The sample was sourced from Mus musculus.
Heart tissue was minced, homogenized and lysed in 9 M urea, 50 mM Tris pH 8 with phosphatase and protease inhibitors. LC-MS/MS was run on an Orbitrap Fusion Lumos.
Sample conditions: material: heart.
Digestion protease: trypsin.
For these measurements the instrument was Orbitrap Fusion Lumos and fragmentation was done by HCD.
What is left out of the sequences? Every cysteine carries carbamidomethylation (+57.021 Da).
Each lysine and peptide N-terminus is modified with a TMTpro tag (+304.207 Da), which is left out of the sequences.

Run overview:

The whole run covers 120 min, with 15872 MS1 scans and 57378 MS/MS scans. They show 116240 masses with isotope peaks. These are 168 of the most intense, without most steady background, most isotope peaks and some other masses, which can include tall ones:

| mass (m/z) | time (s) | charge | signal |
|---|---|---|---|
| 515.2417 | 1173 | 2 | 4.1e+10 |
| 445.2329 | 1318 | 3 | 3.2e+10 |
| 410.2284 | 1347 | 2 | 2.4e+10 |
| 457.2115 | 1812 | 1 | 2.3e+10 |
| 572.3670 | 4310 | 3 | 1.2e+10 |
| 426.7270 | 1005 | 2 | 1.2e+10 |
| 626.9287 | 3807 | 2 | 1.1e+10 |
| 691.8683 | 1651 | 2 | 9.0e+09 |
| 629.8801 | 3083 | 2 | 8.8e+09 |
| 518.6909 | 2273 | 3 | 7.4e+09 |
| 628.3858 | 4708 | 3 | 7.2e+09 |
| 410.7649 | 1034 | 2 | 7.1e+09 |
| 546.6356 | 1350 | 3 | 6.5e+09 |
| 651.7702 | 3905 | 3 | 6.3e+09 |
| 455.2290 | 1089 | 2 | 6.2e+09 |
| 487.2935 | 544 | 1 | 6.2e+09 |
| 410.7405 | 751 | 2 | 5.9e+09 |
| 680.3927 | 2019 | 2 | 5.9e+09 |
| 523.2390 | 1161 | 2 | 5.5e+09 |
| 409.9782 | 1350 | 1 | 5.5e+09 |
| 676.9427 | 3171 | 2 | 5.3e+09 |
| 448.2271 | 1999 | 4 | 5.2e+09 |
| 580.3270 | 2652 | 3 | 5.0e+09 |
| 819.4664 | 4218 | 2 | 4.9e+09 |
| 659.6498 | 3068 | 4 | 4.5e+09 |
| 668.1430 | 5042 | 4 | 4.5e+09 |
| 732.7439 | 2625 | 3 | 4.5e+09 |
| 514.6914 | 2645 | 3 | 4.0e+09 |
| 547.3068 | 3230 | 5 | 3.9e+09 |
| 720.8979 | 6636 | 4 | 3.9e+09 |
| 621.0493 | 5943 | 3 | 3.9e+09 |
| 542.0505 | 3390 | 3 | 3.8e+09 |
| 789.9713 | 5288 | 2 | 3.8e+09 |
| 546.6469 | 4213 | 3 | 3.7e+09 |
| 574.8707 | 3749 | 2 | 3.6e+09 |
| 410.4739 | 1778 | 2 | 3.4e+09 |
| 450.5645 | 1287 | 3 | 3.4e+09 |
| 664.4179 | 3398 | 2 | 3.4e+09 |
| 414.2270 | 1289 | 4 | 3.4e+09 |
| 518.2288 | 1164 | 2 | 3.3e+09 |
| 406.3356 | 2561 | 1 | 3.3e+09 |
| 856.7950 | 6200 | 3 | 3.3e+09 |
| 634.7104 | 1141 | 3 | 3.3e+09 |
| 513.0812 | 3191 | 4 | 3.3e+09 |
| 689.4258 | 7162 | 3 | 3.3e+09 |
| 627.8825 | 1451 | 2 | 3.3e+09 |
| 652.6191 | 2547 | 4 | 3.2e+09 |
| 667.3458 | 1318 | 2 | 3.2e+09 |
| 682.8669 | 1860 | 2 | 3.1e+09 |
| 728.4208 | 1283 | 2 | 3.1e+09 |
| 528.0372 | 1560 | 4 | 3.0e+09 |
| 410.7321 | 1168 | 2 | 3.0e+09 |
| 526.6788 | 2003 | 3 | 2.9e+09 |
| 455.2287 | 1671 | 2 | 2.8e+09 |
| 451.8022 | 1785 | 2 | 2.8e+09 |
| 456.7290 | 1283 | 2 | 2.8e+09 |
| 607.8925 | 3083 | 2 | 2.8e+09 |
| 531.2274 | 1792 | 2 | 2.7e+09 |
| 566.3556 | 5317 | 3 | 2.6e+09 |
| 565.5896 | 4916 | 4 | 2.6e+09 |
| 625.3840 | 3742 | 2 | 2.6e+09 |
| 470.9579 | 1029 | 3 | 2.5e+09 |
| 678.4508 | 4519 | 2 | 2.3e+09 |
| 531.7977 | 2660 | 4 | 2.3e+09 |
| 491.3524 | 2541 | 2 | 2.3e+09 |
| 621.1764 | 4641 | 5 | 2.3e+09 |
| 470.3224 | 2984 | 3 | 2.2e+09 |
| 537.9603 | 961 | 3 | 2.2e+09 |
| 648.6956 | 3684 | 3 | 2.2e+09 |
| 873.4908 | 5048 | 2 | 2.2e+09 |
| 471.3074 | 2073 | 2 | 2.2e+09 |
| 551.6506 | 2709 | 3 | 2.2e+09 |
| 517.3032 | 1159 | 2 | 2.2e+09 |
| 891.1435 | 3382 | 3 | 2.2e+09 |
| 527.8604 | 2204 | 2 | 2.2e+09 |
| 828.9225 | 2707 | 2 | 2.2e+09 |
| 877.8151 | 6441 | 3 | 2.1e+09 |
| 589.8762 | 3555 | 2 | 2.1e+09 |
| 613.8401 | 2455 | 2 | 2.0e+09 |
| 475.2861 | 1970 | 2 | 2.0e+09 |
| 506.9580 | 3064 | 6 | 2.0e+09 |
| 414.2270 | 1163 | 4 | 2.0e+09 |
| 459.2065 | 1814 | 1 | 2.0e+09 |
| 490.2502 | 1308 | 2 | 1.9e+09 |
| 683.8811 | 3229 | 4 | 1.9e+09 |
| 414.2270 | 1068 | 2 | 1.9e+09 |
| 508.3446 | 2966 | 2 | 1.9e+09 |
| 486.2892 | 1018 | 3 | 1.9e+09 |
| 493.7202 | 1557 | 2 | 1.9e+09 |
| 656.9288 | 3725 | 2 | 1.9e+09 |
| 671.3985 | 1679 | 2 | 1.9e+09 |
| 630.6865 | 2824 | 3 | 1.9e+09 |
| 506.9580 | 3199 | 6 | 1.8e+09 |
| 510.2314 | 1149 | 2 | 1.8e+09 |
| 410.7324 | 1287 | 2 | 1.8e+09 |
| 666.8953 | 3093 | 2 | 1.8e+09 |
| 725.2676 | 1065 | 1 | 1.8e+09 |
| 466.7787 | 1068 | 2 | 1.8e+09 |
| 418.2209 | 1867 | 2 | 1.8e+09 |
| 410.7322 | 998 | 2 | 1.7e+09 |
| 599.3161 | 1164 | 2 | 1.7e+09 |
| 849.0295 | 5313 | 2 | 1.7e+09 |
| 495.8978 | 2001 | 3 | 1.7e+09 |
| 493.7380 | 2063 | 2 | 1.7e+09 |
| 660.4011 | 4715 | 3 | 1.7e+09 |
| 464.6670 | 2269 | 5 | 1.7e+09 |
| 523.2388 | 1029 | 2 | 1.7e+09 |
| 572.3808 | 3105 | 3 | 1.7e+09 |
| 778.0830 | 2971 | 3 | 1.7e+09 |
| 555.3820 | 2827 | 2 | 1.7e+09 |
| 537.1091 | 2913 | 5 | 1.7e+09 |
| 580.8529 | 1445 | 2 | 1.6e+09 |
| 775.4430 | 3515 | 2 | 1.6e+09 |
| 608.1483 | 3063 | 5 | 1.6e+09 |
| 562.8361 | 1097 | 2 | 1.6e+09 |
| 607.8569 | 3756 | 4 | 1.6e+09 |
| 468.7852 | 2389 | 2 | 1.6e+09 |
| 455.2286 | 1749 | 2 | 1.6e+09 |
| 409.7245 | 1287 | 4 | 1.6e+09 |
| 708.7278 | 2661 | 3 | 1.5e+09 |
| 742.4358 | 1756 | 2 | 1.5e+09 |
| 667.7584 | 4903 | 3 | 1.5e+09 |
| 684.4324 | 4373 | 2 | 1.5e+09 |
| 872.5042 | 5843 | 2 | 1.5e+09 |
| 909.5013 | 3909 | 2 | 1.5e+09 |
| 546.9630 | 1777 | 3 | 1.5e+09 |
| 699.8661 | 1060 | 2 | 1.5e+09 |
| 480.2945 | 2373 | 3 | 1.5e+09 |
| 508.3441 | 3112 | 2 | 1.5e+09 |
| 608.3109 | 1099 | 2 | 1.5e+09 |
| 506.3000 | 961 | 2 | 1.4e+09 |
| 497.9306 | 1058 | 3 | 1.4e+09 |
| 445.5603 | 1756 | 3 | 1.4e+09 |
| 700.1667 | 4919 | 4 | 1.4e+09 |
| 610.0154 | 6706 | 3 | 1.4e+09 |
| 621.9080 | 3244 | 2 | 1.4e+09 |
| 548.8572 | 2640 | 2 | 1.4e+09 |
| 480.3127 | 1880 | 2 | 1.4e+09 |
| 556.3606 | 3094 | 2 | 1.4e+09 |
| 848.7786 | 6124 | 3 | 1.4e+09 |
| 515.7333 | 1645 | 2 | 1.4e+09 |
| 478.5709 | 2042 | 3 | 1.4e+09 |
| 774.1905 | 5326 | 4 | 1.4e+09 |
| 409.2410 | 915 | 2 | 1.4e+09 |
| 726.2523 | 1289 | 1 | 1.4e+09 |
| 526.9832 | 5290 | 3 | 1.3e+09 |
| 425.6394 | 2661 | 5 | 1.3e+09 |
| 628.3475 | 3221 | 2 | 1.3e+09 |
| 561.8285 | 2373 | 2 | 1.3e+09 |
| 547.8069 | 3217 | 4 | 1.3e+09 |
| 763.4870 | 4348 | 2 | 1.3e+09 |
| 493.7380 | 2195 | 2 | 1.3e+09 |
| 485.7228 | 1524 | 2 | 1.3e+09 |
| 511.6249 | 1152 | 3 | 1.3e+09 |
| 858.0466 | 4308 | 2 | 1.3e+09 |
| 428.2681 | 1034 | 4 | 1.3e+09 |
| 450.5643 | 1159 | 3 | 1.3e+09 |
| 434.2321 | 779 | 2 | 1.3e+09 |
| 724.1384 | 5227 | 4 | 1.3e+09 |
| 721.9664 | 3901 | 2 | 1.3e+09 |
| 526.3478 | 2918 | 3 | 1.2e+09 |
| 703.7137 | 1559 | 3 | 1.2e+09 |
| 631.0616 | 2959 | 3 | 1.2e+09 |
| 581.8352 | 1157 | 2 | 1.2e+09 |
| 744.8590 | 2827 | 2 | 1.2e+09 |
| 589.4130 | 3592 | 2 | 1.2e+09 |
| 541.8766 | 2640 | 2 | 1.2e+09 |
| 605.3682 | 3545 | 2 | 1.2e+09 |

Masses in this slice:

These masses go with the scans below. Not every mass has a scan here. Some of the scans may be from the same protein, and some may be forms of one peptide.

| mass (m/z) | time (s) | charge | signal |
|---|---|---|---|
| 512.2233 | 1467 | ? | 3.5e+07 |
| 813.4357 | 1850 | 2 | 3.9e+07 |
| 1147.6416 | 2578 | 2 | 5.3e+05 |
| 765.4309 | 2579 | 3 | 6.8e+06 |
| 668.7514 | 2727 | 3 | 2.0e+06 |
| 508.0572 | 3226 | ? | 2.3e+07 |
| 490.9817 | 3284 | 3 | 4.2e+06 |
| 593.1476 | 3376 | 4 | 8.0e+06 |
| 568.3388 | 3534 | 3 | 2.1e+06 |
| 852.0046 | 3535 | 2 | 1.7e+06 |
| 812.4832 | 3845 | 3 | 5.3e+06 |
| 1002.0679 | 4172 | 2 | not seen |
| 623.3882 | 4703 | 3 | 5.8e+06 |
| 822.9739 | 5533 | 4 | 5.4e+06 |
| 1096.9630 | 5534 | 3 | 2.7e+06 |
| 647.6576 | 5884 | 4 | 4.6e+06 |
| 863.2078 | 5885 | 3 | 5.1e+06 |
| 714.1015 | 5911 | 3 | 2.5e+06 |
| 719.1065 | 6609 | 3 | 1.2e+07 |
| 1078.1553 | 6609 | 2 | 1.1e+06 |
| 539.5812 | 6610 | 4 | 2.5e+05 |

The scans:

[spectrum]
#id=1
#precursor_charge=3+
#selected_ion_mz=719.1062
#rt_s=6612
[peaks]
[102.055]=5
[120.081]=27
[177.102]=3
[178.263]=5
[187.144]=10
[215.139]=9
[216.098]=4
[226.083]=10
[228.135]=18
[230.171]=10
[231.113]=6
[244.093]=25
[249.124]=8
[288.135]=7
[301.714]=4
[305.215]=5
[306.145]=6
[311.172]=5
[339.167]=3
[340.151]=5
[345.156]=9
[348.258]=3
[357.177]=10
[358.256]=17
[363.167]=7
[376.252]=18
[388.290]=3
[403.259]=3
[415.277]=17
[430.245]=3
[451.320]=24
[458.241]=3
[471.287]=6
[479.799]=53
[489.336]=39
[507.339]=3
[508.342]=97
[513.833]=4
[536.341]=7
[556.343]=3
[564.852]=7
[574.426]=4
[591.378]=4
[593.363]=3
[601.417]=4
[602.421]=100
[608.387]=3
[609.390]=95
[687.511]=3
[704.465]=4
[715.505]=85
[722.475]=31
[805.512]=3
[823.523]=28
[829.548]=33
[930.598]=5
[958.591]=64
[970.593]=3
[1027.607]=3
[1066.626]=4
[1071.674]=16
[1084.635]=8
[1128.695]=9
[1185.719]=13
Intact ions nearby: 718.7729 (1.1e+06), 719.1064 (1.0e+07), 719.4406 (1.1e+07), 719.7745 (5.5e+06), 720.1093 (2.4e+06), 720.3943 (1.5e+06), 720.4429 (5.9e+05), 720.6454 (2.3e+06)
What each peak is:
102.055 immonium E
120.081 immonium F
187.144 TL-CO internal
215.139 TL internal
216.098 NE-CO internal
226.083 NE-H2O internal
228.135 LN internal
231.113 FT-H2O internal
244.093 NE internal
249.124 FT internal
288.135 GFT-H2O internal
305.215 cleaved tag
306.145 GFT internal
339.167 LNE-H2O internal
348.258 a1
357.177 LNE internal
363.167 GGFT internal
376.252 b1
403.259 y5-H2O^2+
451.320 y1
489.336 b2
508.342 y2
574.426 a3
591.378 y3-H2O
602.421 b3
609.390 y3
687.511 a4
704.465 y4-H2O
715.505 b4
722.475 y4
805.512 y5-H2O
823.523 y5
829.548 b5
930.598 a6
958.591 b6
970.593 y6
1027.607 y7
1066.626 y8-H2O
1071.674 b7
1084.635 y8
1128.695 b8
1185.719 b9
Best hit: ALLLNELGGFTLTGK
Certainty: confident
Source protein: Sodium/calcium exchanger 1 (Slc8a1, P70414)

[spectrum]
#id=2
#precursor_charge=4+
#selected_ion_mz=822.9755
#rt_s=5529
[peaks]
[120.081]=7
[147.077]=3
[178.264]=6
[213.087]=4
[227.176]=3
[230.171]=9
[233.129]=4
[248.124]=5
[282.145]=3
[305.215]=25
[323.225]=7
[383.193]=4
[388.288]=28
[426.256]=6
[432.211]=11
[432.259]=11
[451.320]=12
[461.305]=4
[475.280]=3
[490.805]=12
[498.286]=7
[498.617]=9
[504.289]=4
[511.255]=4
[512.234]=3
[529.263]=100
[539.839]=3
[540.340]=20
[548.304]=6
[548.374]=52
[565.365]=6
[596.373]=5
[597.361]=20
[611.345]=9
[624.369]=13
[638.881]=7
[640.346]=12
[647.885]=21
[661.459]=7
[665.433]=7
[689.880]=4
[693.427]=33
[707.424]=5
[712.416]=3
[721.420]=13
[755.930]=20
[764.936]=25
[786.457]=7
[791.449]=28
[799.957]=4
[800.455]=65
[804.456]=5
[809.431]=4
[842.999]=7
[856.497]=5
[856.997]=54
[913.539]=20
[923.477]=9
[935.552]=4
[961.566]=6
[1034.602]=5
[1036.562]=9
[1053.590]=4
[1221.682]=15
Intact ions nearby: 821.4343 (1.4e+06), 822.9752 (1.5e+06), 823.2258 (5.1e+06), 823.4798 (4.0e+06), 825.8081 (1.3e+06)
What each peak is:
120.081 immonium F
147.077 y1
227.176 LL internal
248.124 y2
282.145 PPS internal
305.215 cleaved tag
383.193 PPST internal
432.211 y4
490.805 b4^2+
511.255 y5-H2O
512.234 y5-NH3
529.263 y5
540.340 b5^2+
548.304 b3
596.373 YK internal
597.361 b6^2+
611.345 y8^2+
638.881 b7-H2O^2+
647.885 b7^2+
693.427 PYK internal
712.416 b8-H2O^2+
721.420 b8^2+
755.930 b9-H2O^2+
764.936 b9^2+
791.449 b10-H2O^2+
800.455 b10^2+
856.997 b11^2+
913.539 b12^2+
961.566 y6
1034.602 b14^2+
1221.682 y8
Best hit: GADKVNTFSALLLEPYKPPSTQ
Certainty: confident
Source protein: ATPase GET3 (Get3, O54984)

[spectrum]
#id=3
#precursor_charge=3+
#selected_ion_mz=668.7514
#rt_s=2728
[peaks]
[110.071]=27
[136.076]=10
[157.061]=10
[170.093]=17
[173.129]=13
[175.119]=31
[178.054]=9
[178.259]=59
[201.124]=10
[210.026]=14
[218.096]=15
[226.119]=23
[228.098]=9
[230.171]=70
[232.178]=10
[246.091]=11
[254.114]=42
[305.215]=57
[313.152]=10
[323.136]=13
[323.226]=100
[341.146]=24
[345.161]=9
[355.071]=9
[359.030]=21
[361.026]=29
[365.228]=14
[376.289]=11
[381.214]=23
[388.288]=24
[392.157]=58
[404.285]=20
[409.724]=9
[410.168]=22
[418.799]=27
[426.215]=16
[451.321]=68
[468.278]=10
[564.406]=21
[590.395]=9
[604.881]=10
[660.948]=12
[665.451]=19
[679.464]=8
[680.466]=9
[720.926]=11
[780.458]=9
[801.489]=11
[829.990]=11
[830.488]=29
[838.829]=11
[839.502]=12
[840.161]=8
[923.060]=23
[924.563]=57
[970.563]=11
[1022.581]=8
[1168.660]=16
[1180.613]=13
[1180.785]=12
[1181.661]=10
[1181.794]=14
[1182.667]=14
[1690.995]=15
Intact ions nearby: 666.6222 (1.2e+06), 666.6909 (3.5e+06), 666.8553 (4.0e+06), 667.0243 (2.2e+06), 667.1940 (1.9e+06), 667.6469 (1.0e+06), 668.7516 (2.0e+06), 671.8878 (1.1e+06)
What each peak is:
305.215 cleaved tag
376.289 a1
404.285 b1
418.799 b2^2+
451.321 y1
564.406 y2
604.881 b6^2+
665.451 y3
720.926 b8^2+
970.563 y6
1168.660 y8
Best hit: VKPTSSMTIK
Certainty: confident
Source protein: Tumor susceptibility gene 101 protein (Tsg101, Q61187)

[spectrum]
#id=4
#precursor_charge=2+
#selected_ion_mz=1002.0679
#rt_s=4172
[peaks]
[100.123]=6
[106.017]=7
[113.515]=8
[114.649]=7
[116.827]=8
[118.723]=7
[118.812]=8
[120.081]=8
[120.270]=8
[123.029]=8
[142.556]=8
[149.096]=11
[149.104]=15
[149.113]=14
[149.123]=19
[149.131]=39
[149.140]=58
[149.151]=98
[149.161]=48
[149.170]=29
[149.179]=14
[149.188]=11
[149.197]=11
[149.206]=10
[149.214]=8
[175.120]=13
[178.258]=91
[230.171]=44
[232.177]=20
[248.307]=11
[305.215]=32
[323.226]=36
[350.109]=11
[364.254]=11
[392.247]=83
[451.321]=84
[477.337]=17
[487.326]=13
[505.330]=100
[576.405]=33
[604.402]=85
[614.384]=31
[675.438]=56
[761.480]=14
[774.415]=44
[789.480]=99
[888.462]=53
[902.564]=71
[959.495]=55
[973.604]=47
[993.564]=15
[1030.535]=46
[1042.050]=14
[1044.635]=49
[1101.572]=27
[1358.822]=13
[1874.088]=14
What each peak is:
305.215 cleaved tag
364.254 a1
392.247 b1
451.321 y1
477.337 a2
487.326 b2-H2O
505.330 b2
576.405 a3
604.402 b3
614.384 y2
675.438 b4
761.480 a5
774.415 y3
789.480 b5
888.462 y4
902.564 b6
959.495 y5
973.604 b7
1030.535 y6
1044.635 b8
1101.572 y7
Best hit: SLVANLAAANCYK
Certainty: confident
Source protein: Adenosine kinase (Adk, P55264)

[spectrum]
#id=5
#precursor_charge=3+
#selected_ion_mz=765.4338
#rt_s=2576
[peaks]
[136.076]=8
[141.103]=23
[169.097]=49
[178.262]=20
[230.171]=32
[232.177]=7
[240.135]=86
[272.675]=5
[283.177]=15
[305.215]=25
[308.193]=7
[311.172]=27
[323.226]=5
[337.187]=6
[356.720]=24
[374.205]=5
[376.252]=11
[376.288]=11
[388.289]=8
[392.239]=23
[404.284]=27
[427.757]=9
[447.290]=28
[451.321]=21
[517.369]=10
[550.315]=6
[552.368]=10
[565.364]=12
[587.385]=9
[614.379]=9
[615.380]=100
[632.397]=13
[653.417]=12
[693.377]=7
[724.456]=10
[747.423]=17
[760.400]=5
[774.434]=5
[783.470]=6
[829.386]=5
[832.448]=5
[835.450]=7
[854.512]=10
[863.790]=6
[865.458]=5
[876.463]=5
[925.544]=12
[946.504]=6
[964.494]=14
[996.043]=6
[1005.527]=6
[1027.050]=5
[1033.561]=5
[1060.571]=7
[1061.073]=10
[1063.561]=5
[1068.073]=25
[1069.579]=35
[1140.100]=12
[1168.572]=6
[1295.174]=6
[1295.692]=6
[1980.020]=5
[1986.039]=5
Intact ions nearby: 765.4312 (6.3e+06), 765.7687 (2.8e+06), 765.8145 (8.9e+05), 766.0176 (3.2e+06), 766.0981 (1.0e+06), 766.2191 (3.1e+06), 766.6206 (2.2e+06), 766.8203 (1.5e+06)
What each peak is:
136.076 immonium Y
305.215 cleaved tag
376.288 a1
404.284 b1
451.321 y1
517.369 b2
565.364 y2
614.379 b3-H2O
632.397 b3
747.423 b4
774.434 y7^2+
865.458 b9^2+
876.463 b5
1168.572 b7
Best hit: VIDDEEYEKNK
Certainty: fairly confident
Source protein: Sodium/calcium exchanger 1 (Slc8a1, P70414)
Probably mixed in: DSVSAAEVGTGQYATTK (3+), giving y2 552.368, y3 653.417, b4 693.377, y4 724.456, b6 835.450, b7 964.494, b8 1063.561

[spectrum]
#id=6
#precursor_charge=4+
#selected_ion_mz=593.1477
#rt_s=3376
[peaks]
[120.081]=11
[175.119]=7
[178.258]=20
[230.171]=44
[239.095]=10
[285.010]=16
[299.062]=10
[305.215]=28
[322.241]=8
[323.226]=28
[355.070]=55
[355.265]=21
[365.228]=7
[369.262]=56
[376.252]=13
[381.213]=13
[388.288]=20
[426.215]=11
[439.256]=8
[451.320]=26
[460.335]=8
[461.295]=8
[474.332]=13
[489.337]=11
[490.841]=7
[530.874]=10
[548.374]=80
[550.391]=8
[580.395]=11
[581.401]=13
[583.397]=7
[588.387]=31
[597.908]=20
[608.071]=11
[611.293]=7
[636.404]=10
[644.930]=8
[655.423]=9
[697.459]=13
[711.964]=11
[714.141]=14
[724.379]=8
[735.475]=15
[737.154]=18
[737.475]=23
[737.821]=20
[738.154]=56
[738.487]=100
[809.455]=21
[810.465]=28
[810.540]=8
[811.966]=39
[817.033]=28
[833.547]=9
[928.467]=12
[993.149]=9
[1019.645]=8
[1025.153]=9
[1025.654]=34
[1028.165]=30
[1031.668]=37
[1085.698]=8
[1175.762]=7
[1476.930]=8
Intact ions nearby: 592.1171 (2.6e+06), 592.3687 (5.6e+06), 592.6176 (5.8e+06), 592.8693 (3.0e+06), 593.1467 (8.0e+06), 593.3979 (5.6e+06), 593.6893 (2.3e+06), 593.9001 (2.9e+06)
What each peak is:
305.215 cleaved tag
369.262 b1^2+
439.256 PIID internal
451.320 y1
474.332 b3^2+
490.841 y3^2+
530.874 b4^2+
548.374 y2
588.387 b5^2+
597.908 y5^2+
608.071 b8^3+
644.930 b6^2+
655.423 y6^2+
711.964 y7^2+
817.033 y9^2+
1175.762 b5
Best hit: KPIIDITKPK
Certainty: confident
Source protein: Leucine zipper transcription factor-like protein 1 (Lztfl1, Q9JHQ5)

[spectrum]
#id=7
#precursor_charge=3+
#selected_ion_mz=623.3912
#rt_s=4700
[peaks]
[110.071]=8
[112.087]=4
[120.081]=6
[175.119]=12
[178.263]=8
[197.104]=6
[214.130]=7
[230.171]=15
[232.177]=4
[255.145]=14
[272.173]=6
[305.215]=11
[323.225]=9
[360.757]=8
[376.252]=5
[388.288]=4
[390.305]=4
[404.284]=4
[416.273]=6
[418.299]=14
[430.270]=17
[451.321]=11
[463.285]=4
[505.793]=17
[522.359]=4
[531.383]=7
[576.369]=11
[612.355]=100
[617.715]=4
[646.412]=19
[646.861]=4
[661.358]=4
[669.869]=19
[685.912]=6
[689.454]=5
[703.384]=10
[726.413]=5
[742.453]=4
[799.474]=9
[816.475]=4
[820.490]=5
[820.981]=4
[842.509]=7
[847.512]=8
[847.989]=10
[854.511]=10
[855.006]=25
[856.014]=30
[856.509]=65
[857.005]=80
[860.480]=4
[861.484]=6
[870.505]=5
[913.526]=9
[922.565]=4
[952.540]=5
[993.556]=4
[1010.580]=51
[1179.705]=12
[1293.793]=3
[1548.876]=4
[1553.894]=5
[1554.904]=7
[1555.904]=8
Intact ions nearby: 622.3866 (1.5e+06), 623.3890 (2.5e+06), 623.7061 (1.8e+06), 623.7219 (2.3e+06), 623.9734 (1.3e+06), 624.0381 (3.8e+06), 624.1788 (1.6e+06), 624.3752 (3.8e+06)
What each peak is:
112.087 immonium R-NH3
175.119 y1
305.215 cleaved tag
360.757 y3^2+
376.252 b1
463.285 b2
576.369 b3
617.715 precursor-NH3^3+
689.454 b4
922.565 y5
1179.705 y8
Best hit: ASLISAVSDKLR
Certainty: fairly confident
Source protein: Tumor susceptibility gene 101 protein (Tsg101, Q61187)

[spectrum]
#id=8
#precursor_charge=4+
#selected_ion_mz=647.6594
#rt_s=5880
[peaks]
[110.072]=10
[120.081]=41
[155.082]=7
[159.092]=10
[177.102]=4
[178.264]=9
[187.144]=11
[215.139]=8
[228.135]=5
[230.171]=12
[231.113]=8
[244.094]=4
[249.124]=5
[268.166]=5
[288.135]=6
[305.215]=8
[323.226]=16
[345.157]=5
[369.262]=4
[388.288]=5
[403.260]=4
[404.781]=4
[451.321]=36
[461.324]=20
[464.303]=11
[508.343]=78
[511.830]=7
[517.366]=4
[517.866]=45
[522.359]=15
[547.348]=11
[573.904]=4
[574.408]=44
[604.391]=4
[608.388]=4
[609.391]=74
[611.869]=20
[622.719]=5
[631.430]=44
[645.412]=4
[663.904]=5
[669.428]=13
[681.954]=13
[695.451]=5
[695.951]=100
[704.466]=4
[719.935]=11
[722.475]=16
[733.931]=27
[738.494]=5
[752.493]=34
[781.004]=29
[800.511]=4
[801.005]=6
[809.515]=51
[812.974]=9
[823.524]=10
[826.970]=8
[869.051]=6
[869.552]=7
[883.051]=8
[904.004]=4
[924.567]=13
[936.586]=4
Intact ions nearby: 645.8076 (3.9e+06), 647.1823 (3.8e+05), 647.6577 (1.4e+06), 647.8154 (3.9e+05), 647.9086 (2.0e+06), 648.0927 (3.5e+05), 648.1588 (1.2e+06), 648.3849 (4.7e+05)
Relative to scan 1, this peptide measures about 432.31 Da heavier. Shared peaks include scan 1's y1, y2, y3, y4 and y5.
What each peak is:
120.081 immonium F
187.144 TL-CO internal
215.139 TL internal
228.135 LN internal
231.113 FT-H2O internal
244.094 NE internal
249.124 FT internal
305.215 cleaved tag
369.262 b1^2+
403.260 y5-H2O^2+
404.781 b2^2+
451.321 y1
461.324 b3^2+
508.343 y2
517.866 b4^2+
574.408 b5^2+
609.391 y3
631.430 b6^2+
695.951 b7^2+
704.466 y4-H2O
722.475 y4
752.493 b8^2+
781.004 b9^2+
800.511 b10-H2O^2+
801.005 b10-NH3^2+
809.515 b10^2+
823.524 y5
883.051 b11^2+
924.567 b12-H2O^2+
Best hit: KALLLNELGGFTLTGK
Certainty: confident
Source protein: Sodium/calcium exchanger 1 (Slc8a1, P70414)

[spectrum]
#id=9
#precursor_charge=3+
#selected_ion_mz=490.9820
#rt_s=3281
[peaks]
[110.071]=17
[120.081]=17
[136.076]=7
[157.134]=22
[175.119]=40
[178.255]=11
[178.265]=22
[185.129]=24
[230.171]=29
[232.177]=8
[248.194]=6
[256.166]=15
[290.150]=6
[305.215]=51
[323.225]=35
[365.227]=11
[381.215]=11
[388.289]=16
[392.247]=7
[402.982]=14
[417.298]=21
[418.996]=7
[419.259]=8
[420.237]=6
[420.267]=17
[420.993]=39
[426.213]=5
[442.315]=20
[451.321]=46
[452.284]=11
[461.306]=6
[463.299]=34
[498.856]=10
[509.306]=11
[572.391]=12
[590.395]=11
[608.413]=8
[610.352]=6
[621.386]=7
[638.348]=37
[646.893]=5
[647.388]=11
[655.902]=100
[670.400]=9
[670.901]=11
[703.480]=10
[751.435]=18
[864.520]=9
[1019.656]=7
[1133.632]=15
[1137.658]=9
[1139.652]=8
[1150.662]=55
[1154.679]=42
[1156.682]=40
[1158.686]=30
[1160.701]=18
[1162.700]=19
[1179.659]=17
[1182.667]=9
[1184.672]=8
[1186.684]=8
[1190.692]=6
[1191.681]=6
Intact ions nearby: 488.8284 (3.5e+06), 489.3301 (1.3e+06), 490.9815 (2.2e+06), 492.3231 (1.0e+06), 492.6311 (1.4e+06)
What each peak is:
120.081 immonium F
175.119 y1
305.215 cleaved tag
417.298 y4^2+
452.284 b1
509.306 b2
590.395 y2-NH3
610.352 a3
638.348 b3
703.480 y3-NH3
751.435 b4
864.520 b5
1019.656 y6
Best hit: FGEILKR
Certainty: fairly confident
Source protein: Adenosine kinase (Adk, P55264)

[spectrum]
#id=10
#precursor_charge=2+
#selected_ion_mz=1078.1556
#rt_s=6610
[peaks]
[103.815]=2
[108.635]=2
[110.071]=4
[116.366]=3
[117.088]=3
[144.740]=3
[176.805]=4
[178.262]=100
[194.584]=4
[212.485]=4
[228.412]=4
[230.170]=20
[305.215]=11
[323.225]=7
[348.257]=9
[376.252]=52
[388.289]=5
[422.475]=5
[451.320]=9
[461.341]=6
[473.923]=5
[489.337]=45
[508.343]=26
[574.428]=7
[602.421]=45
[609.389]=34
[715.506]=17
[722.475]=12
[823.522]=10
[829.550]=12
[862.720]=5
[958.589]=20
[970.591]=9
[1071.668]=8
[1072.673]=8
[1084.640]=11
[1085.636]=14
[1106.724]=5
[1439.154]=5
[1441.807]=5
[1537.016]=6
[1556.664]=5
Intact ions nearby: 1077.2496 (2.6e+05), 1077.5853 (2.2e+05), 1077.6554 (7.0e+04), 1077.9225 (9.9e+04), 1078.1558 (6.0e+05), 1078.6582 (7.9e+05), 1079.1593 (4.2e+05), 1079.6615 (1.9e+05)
Same neutral mass as scan 1, at another charge and at about the same time. Shared peaks include scan 1's b7, y1, y2, y3, y4, y5, y6 and y8.
What each peak is:
305.215 cleaved tag
348.257 a1
376.252 b1
451.320 y1
461.341 a2
489.337 b2
508.343 y2
574.428 a3
602.421 b3
609.389 y3
715.506 b4
722.475 y4
823.522 y5
829.550 b5
958.589 b6
970.591 y6
1071.668 b7
1072.673 b7 isotope
1084.640 y8
1085.636 y8 isotope
Best hit: ALLLNELGGFTLTGK
Certainty: confident
Source protein: Sodium/calcium exchanger 1 (Slc8a1, P70414)

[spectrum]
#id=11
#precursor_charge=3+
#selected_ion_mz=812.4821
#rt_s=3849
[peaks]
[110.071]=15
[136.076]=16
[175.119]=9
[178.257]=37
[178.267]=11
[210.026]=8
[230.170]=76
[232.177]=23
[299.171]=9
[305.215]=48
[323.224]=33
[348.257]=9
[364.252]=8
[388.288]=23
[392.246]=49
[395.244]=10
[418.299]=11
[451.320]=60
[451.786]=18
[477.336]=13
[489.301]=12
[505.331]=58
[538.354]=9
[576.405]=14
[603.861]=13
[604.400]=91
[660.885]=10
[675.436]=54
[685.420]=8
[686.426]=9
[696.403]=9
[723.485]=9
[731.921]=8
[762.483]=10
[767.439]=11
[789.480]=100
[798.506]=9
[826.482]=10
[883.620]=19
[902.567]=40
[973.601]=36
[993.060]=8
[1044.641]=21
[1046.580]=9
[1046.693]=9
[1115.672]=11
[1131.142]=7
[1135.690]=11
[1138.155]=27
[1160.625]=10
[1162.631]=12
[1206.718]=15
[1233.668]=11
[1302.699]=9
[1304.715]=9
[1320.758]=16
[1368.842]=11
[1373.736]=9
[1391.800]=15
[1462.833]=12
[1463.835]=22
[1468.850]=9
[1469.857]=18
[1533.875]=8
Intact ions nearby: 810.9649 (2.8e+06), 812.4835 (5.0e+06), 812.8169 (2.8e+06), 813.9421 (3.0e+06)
Compared with scan 4, this peptide measures about 432.30 Da heavier. The peaks in common include that scan's b2, b3, b4, b5, b6, b7, b8 and y1. Moved by the same mass: that scan's y2 to 1046.693 (y3 here), y3 to 1206.718 (y4 here), y4 to 1320.758 (y5 here), y5 to 1391.800 (y6 here), y6 to 1462.833 (y7 here).
What each peak is:
136.076 immonium Y
299.171 ANL internal
305.215 cleaved tag
364.252 a1
392.246 b1
451.320 y1
477.336 a2
505.331 b2
576.405 a3
603.861 y4^2+
604.400 b3
660.885 y5^2+
675.436 b4
696.403 y6^2+
731.921 y7^2+
767.439 y8^2+
789.480 b5
883.620 y2
902.567 b6
973.601 b7
993.060 b13^2+
1044.641 b8
1046.693 y3
1115.672 b9
1206.718 y4
1320.758 y5
1391.800 y6
1462.833 y7
1533.875 y8
Best hit: SLVANLAAANCYKK
Certainty: confident
Source protein: Adenosine kinase (Adk, P55264)

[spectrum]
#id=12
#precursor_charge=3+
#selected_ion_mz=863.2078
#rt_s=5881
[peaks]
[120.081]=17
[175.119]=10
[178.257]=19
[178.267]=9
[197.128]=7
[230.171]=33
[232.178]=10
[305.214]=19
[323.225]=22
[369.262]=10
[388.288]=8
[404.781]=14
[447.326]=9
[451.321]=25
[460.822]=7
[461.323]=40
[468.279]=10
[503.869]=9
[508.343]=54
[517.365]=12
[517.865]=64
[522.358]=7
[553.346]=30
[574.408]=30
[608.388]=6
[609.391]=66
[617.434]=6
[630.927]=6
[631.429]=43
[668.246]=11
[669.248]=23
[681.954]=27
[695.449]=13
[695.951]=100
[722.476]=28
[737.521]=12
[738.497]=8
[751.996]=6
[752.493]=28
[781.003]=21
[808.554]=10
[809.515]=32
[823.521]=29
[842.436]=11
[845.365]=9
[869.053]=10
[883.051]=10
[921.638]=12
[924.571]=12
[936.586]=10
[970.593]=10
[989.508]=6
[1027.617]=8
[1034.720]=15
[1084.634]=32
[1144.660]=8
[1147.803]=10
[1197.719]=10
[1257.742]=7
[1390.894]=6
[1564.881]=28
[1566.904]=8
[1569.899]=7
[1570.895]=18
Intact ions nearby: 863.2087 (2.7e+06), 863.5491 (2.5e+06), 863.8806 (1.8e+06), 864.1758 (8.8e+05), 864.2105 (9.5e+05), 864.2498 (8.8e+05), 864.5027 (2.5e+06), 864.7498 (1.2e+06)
Same neutral mass as scan 8, at another charge and at about the same time. Recurring here: that scan's b9^2+, b10^2+, b11^2+, y1, y2, y3, y4 and y5.
What each peak is:
120.081 immonium F
305.214 cleaved tag
369.262 b1^2+
404.781 b2^2+
451.321 y1
461.323 b3^2+
508.343 y2
517.865 b4^2+
574.408 b5^2+
609.391 y3
631.429 b6^2+
695.951 b7^2+
722.476 y4
737.521 b1
752.493 b8^2+
781.003 b9^2+
808.554 b2
809.515 b10^2+
823.521 y5
883.051 b11^2+
921.638 b3
924.571 b12-H2O^2+
970.593 y6
1027.617 y7
1034.720 b4
1084.634 y8
1147.803 b5
1197.719 y9
1390.894 b7
Best hit: KALLLNELGGFTLTGK
Certainty: confident
Source protein: Sodium/calcium exchanger 1 (Slc8a1, P70414)

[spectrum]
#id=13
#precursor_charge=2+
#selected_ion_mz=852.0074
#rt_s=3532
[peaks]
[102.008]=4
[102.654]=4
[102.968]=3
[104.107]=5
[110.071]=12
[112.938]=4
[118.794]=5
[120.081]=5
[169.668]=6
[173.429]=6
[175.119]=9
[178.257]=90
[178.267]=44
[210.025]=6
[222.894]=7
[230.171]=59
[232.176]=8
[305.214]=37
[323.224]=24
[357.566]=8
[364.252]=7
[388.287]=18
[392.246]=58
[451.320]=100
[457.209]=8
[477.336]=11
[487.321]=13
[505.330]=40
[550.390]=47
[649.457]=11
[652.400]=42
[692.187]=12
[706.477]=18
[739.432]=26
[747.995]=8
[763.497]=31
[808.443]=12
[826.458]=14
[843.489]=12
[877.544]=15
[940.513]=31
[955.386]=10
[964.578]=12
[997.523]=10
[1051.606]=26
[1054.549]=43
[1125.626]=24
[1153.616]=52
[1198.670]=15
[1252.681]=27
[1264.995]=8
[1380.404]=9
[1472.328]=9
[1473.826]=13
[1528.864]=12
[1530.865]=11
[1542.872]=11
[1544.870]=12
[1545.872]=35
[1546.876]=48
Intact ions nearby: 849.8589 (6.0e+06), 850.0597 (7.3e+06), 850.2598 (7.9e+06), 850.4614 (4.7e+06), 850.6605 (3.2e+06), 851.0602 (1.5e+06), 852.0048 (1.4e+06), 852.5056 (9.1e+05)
What each peak is:
120.081 immonium F
305.214 cleaved tag
364.252 a1
392.246 b1
451.320 y1
477.336 a2
487.321 b2-H2O
505.330 b2
550.390 y2
649.457 y3
652.400 b3
706.477 y4
739.432 b4
763.497 y5
808.443 b5-H2O
826.458 b5
843.489 precursor-NH3^2+
877.544 y6
940.513 b6
964.578 y7
997.523 b7
1051.606 y8
1054.549 b8
1125.626 a9
1153.616 b9
1198.670 y9
1252.681 b10
Best hit: SLFSSNGGVVK
Certainty: confident
Source protein: Polypyrimidine tract-binding protein 1 (Ptbp1, P17225)

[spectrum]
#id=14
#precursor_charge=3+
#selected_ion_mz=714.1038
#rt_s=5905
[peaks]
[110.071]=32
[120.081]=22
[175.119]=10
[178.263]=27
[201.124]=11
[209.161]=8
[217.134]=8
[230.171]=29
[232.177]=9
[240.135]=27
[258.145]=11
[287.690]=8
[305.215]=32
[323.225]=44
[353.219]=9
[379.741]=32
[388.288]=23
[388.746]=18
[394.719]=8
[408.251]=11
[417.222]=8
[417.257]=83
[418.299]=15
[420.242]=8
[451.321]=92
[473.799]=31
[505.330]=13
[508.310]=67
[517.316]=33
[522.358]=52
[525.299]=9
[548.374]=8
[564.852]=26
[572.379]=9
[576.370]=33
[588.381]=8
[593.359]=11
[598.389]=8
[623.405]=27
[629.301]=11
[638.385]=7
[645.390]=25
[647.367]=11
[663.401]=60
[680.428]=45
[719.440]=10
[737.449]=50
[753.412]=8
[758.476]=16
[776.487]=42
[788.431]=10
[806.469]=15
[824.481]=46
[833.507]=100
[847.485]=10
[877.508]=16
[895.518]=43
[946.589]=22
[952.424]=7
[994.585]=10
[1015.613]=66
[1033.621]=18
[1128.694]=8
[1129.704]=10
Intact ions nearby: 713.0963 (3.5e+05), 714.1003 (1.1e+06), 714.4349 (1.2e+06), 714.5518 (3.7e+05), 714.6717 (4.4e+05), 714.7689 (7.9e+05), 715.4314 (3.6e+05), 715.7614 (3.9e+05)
What each peak is:
201.124 SL internal
240.135 SLG-H2O internal
258.145 SLG internal
305.215 cleaved tag
451.321 y1
505.330 b2
522.358 y2
548.374 a3
576.370 b3
623.405 y3
645.390 b4-H2O
663.401 b4
680.428 y4
719.440 y5-H2O
737.449 y5
758.476 b5-H2O
776.487 b5
806.469 y6-H2O
824.481 y6
833.507 b6
877.508 y7-H2O
895.518 y7
946.589 b7
994.585 y8
1015.613 b8-H2O
1033.621 b8
1128.694 b9-H2O
1129.704 b9-H2O isotope
Best hit: SLASLGLSLVASGGTAK
Certainty: confident
Source protein: Bifunctional purine biosynthesis protein ATIC (Atic, Q9CWJ9)

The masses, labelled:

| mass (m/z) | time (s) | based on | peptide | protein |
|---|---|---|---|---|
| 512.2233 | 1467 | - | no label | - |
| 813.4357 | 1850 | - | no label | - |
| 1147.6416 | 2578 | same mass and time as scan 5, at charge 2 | VIDDEEYEKNK | Slc8a1 |
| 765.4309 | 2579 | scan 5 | VIDDEEYEKNK | Slc8a1 |
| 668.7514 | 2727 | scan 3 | VKPTSSMTIK | Tsg101 |
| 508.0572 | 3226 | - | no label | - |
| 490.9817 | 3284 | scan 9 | FGEILKR | Adk |
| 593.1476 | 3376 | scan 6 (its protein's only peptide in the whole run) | KPIIDITKPK | Lztfl1 (rests on one peptide) |
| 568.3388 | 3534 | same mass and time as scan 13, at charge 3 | SLFSSNGGVVK | Ptbp1 |
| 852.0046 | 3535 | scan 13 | SLFSSNGGVVK | Ptbp1 |
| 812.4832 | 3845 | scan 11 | SLVANLAAANCYKK | Adk |
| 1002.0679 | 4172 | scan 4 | SLVANLAAANCYK | Adk |
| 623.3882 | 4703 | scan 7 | ASLISAVSDKLR | Tsg101 |
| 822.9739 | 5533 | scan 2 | GADKVNTFSALLLEPYKPPSTQ | Get3 |
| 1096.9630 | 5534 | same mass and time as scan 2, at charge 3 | GADKVNTFSALLLEPYKPPSTQ | Get3 |
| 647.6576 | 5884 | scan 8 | KALLLNELGGFTLTGK | Slc8a1 |
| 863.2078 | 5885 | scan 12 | KALLLNELGGFTLTGK | Slc8a1 |
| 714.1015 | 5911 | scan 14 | SLASLGLSLVASGGTAK | Atic |
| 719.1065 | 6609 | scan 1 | ALLLNELGGFTLTGK | Slc8a1 |
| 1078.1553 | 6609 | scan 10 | ALLLNELGGFTLTGK | Slc8a1 |
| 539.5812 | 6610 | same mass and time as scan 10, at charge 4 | ALLLNELGGFTLTGK | Slc8a1 |

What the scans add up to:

- Scans 1, 5, 8, 10 and 12: 3 peptides of Sodium/calcium exchanger 1 (Slc8a1, P70414). These scans cover residues 607-617 and 635-650 of its 970 residues.
- Scans 3 and 7: 2 peptides of Tumor susceptibility gene 101 protein (Tsg101, Q61187). These scans cover residues 89-98 and 229-240 of its 391 residues.
- Scans 4, 9 and 11: 3 peptides of Adenosine kinase (Adk, P55264). These scans cover residues 111-117 and 149-162 of its 361 residues.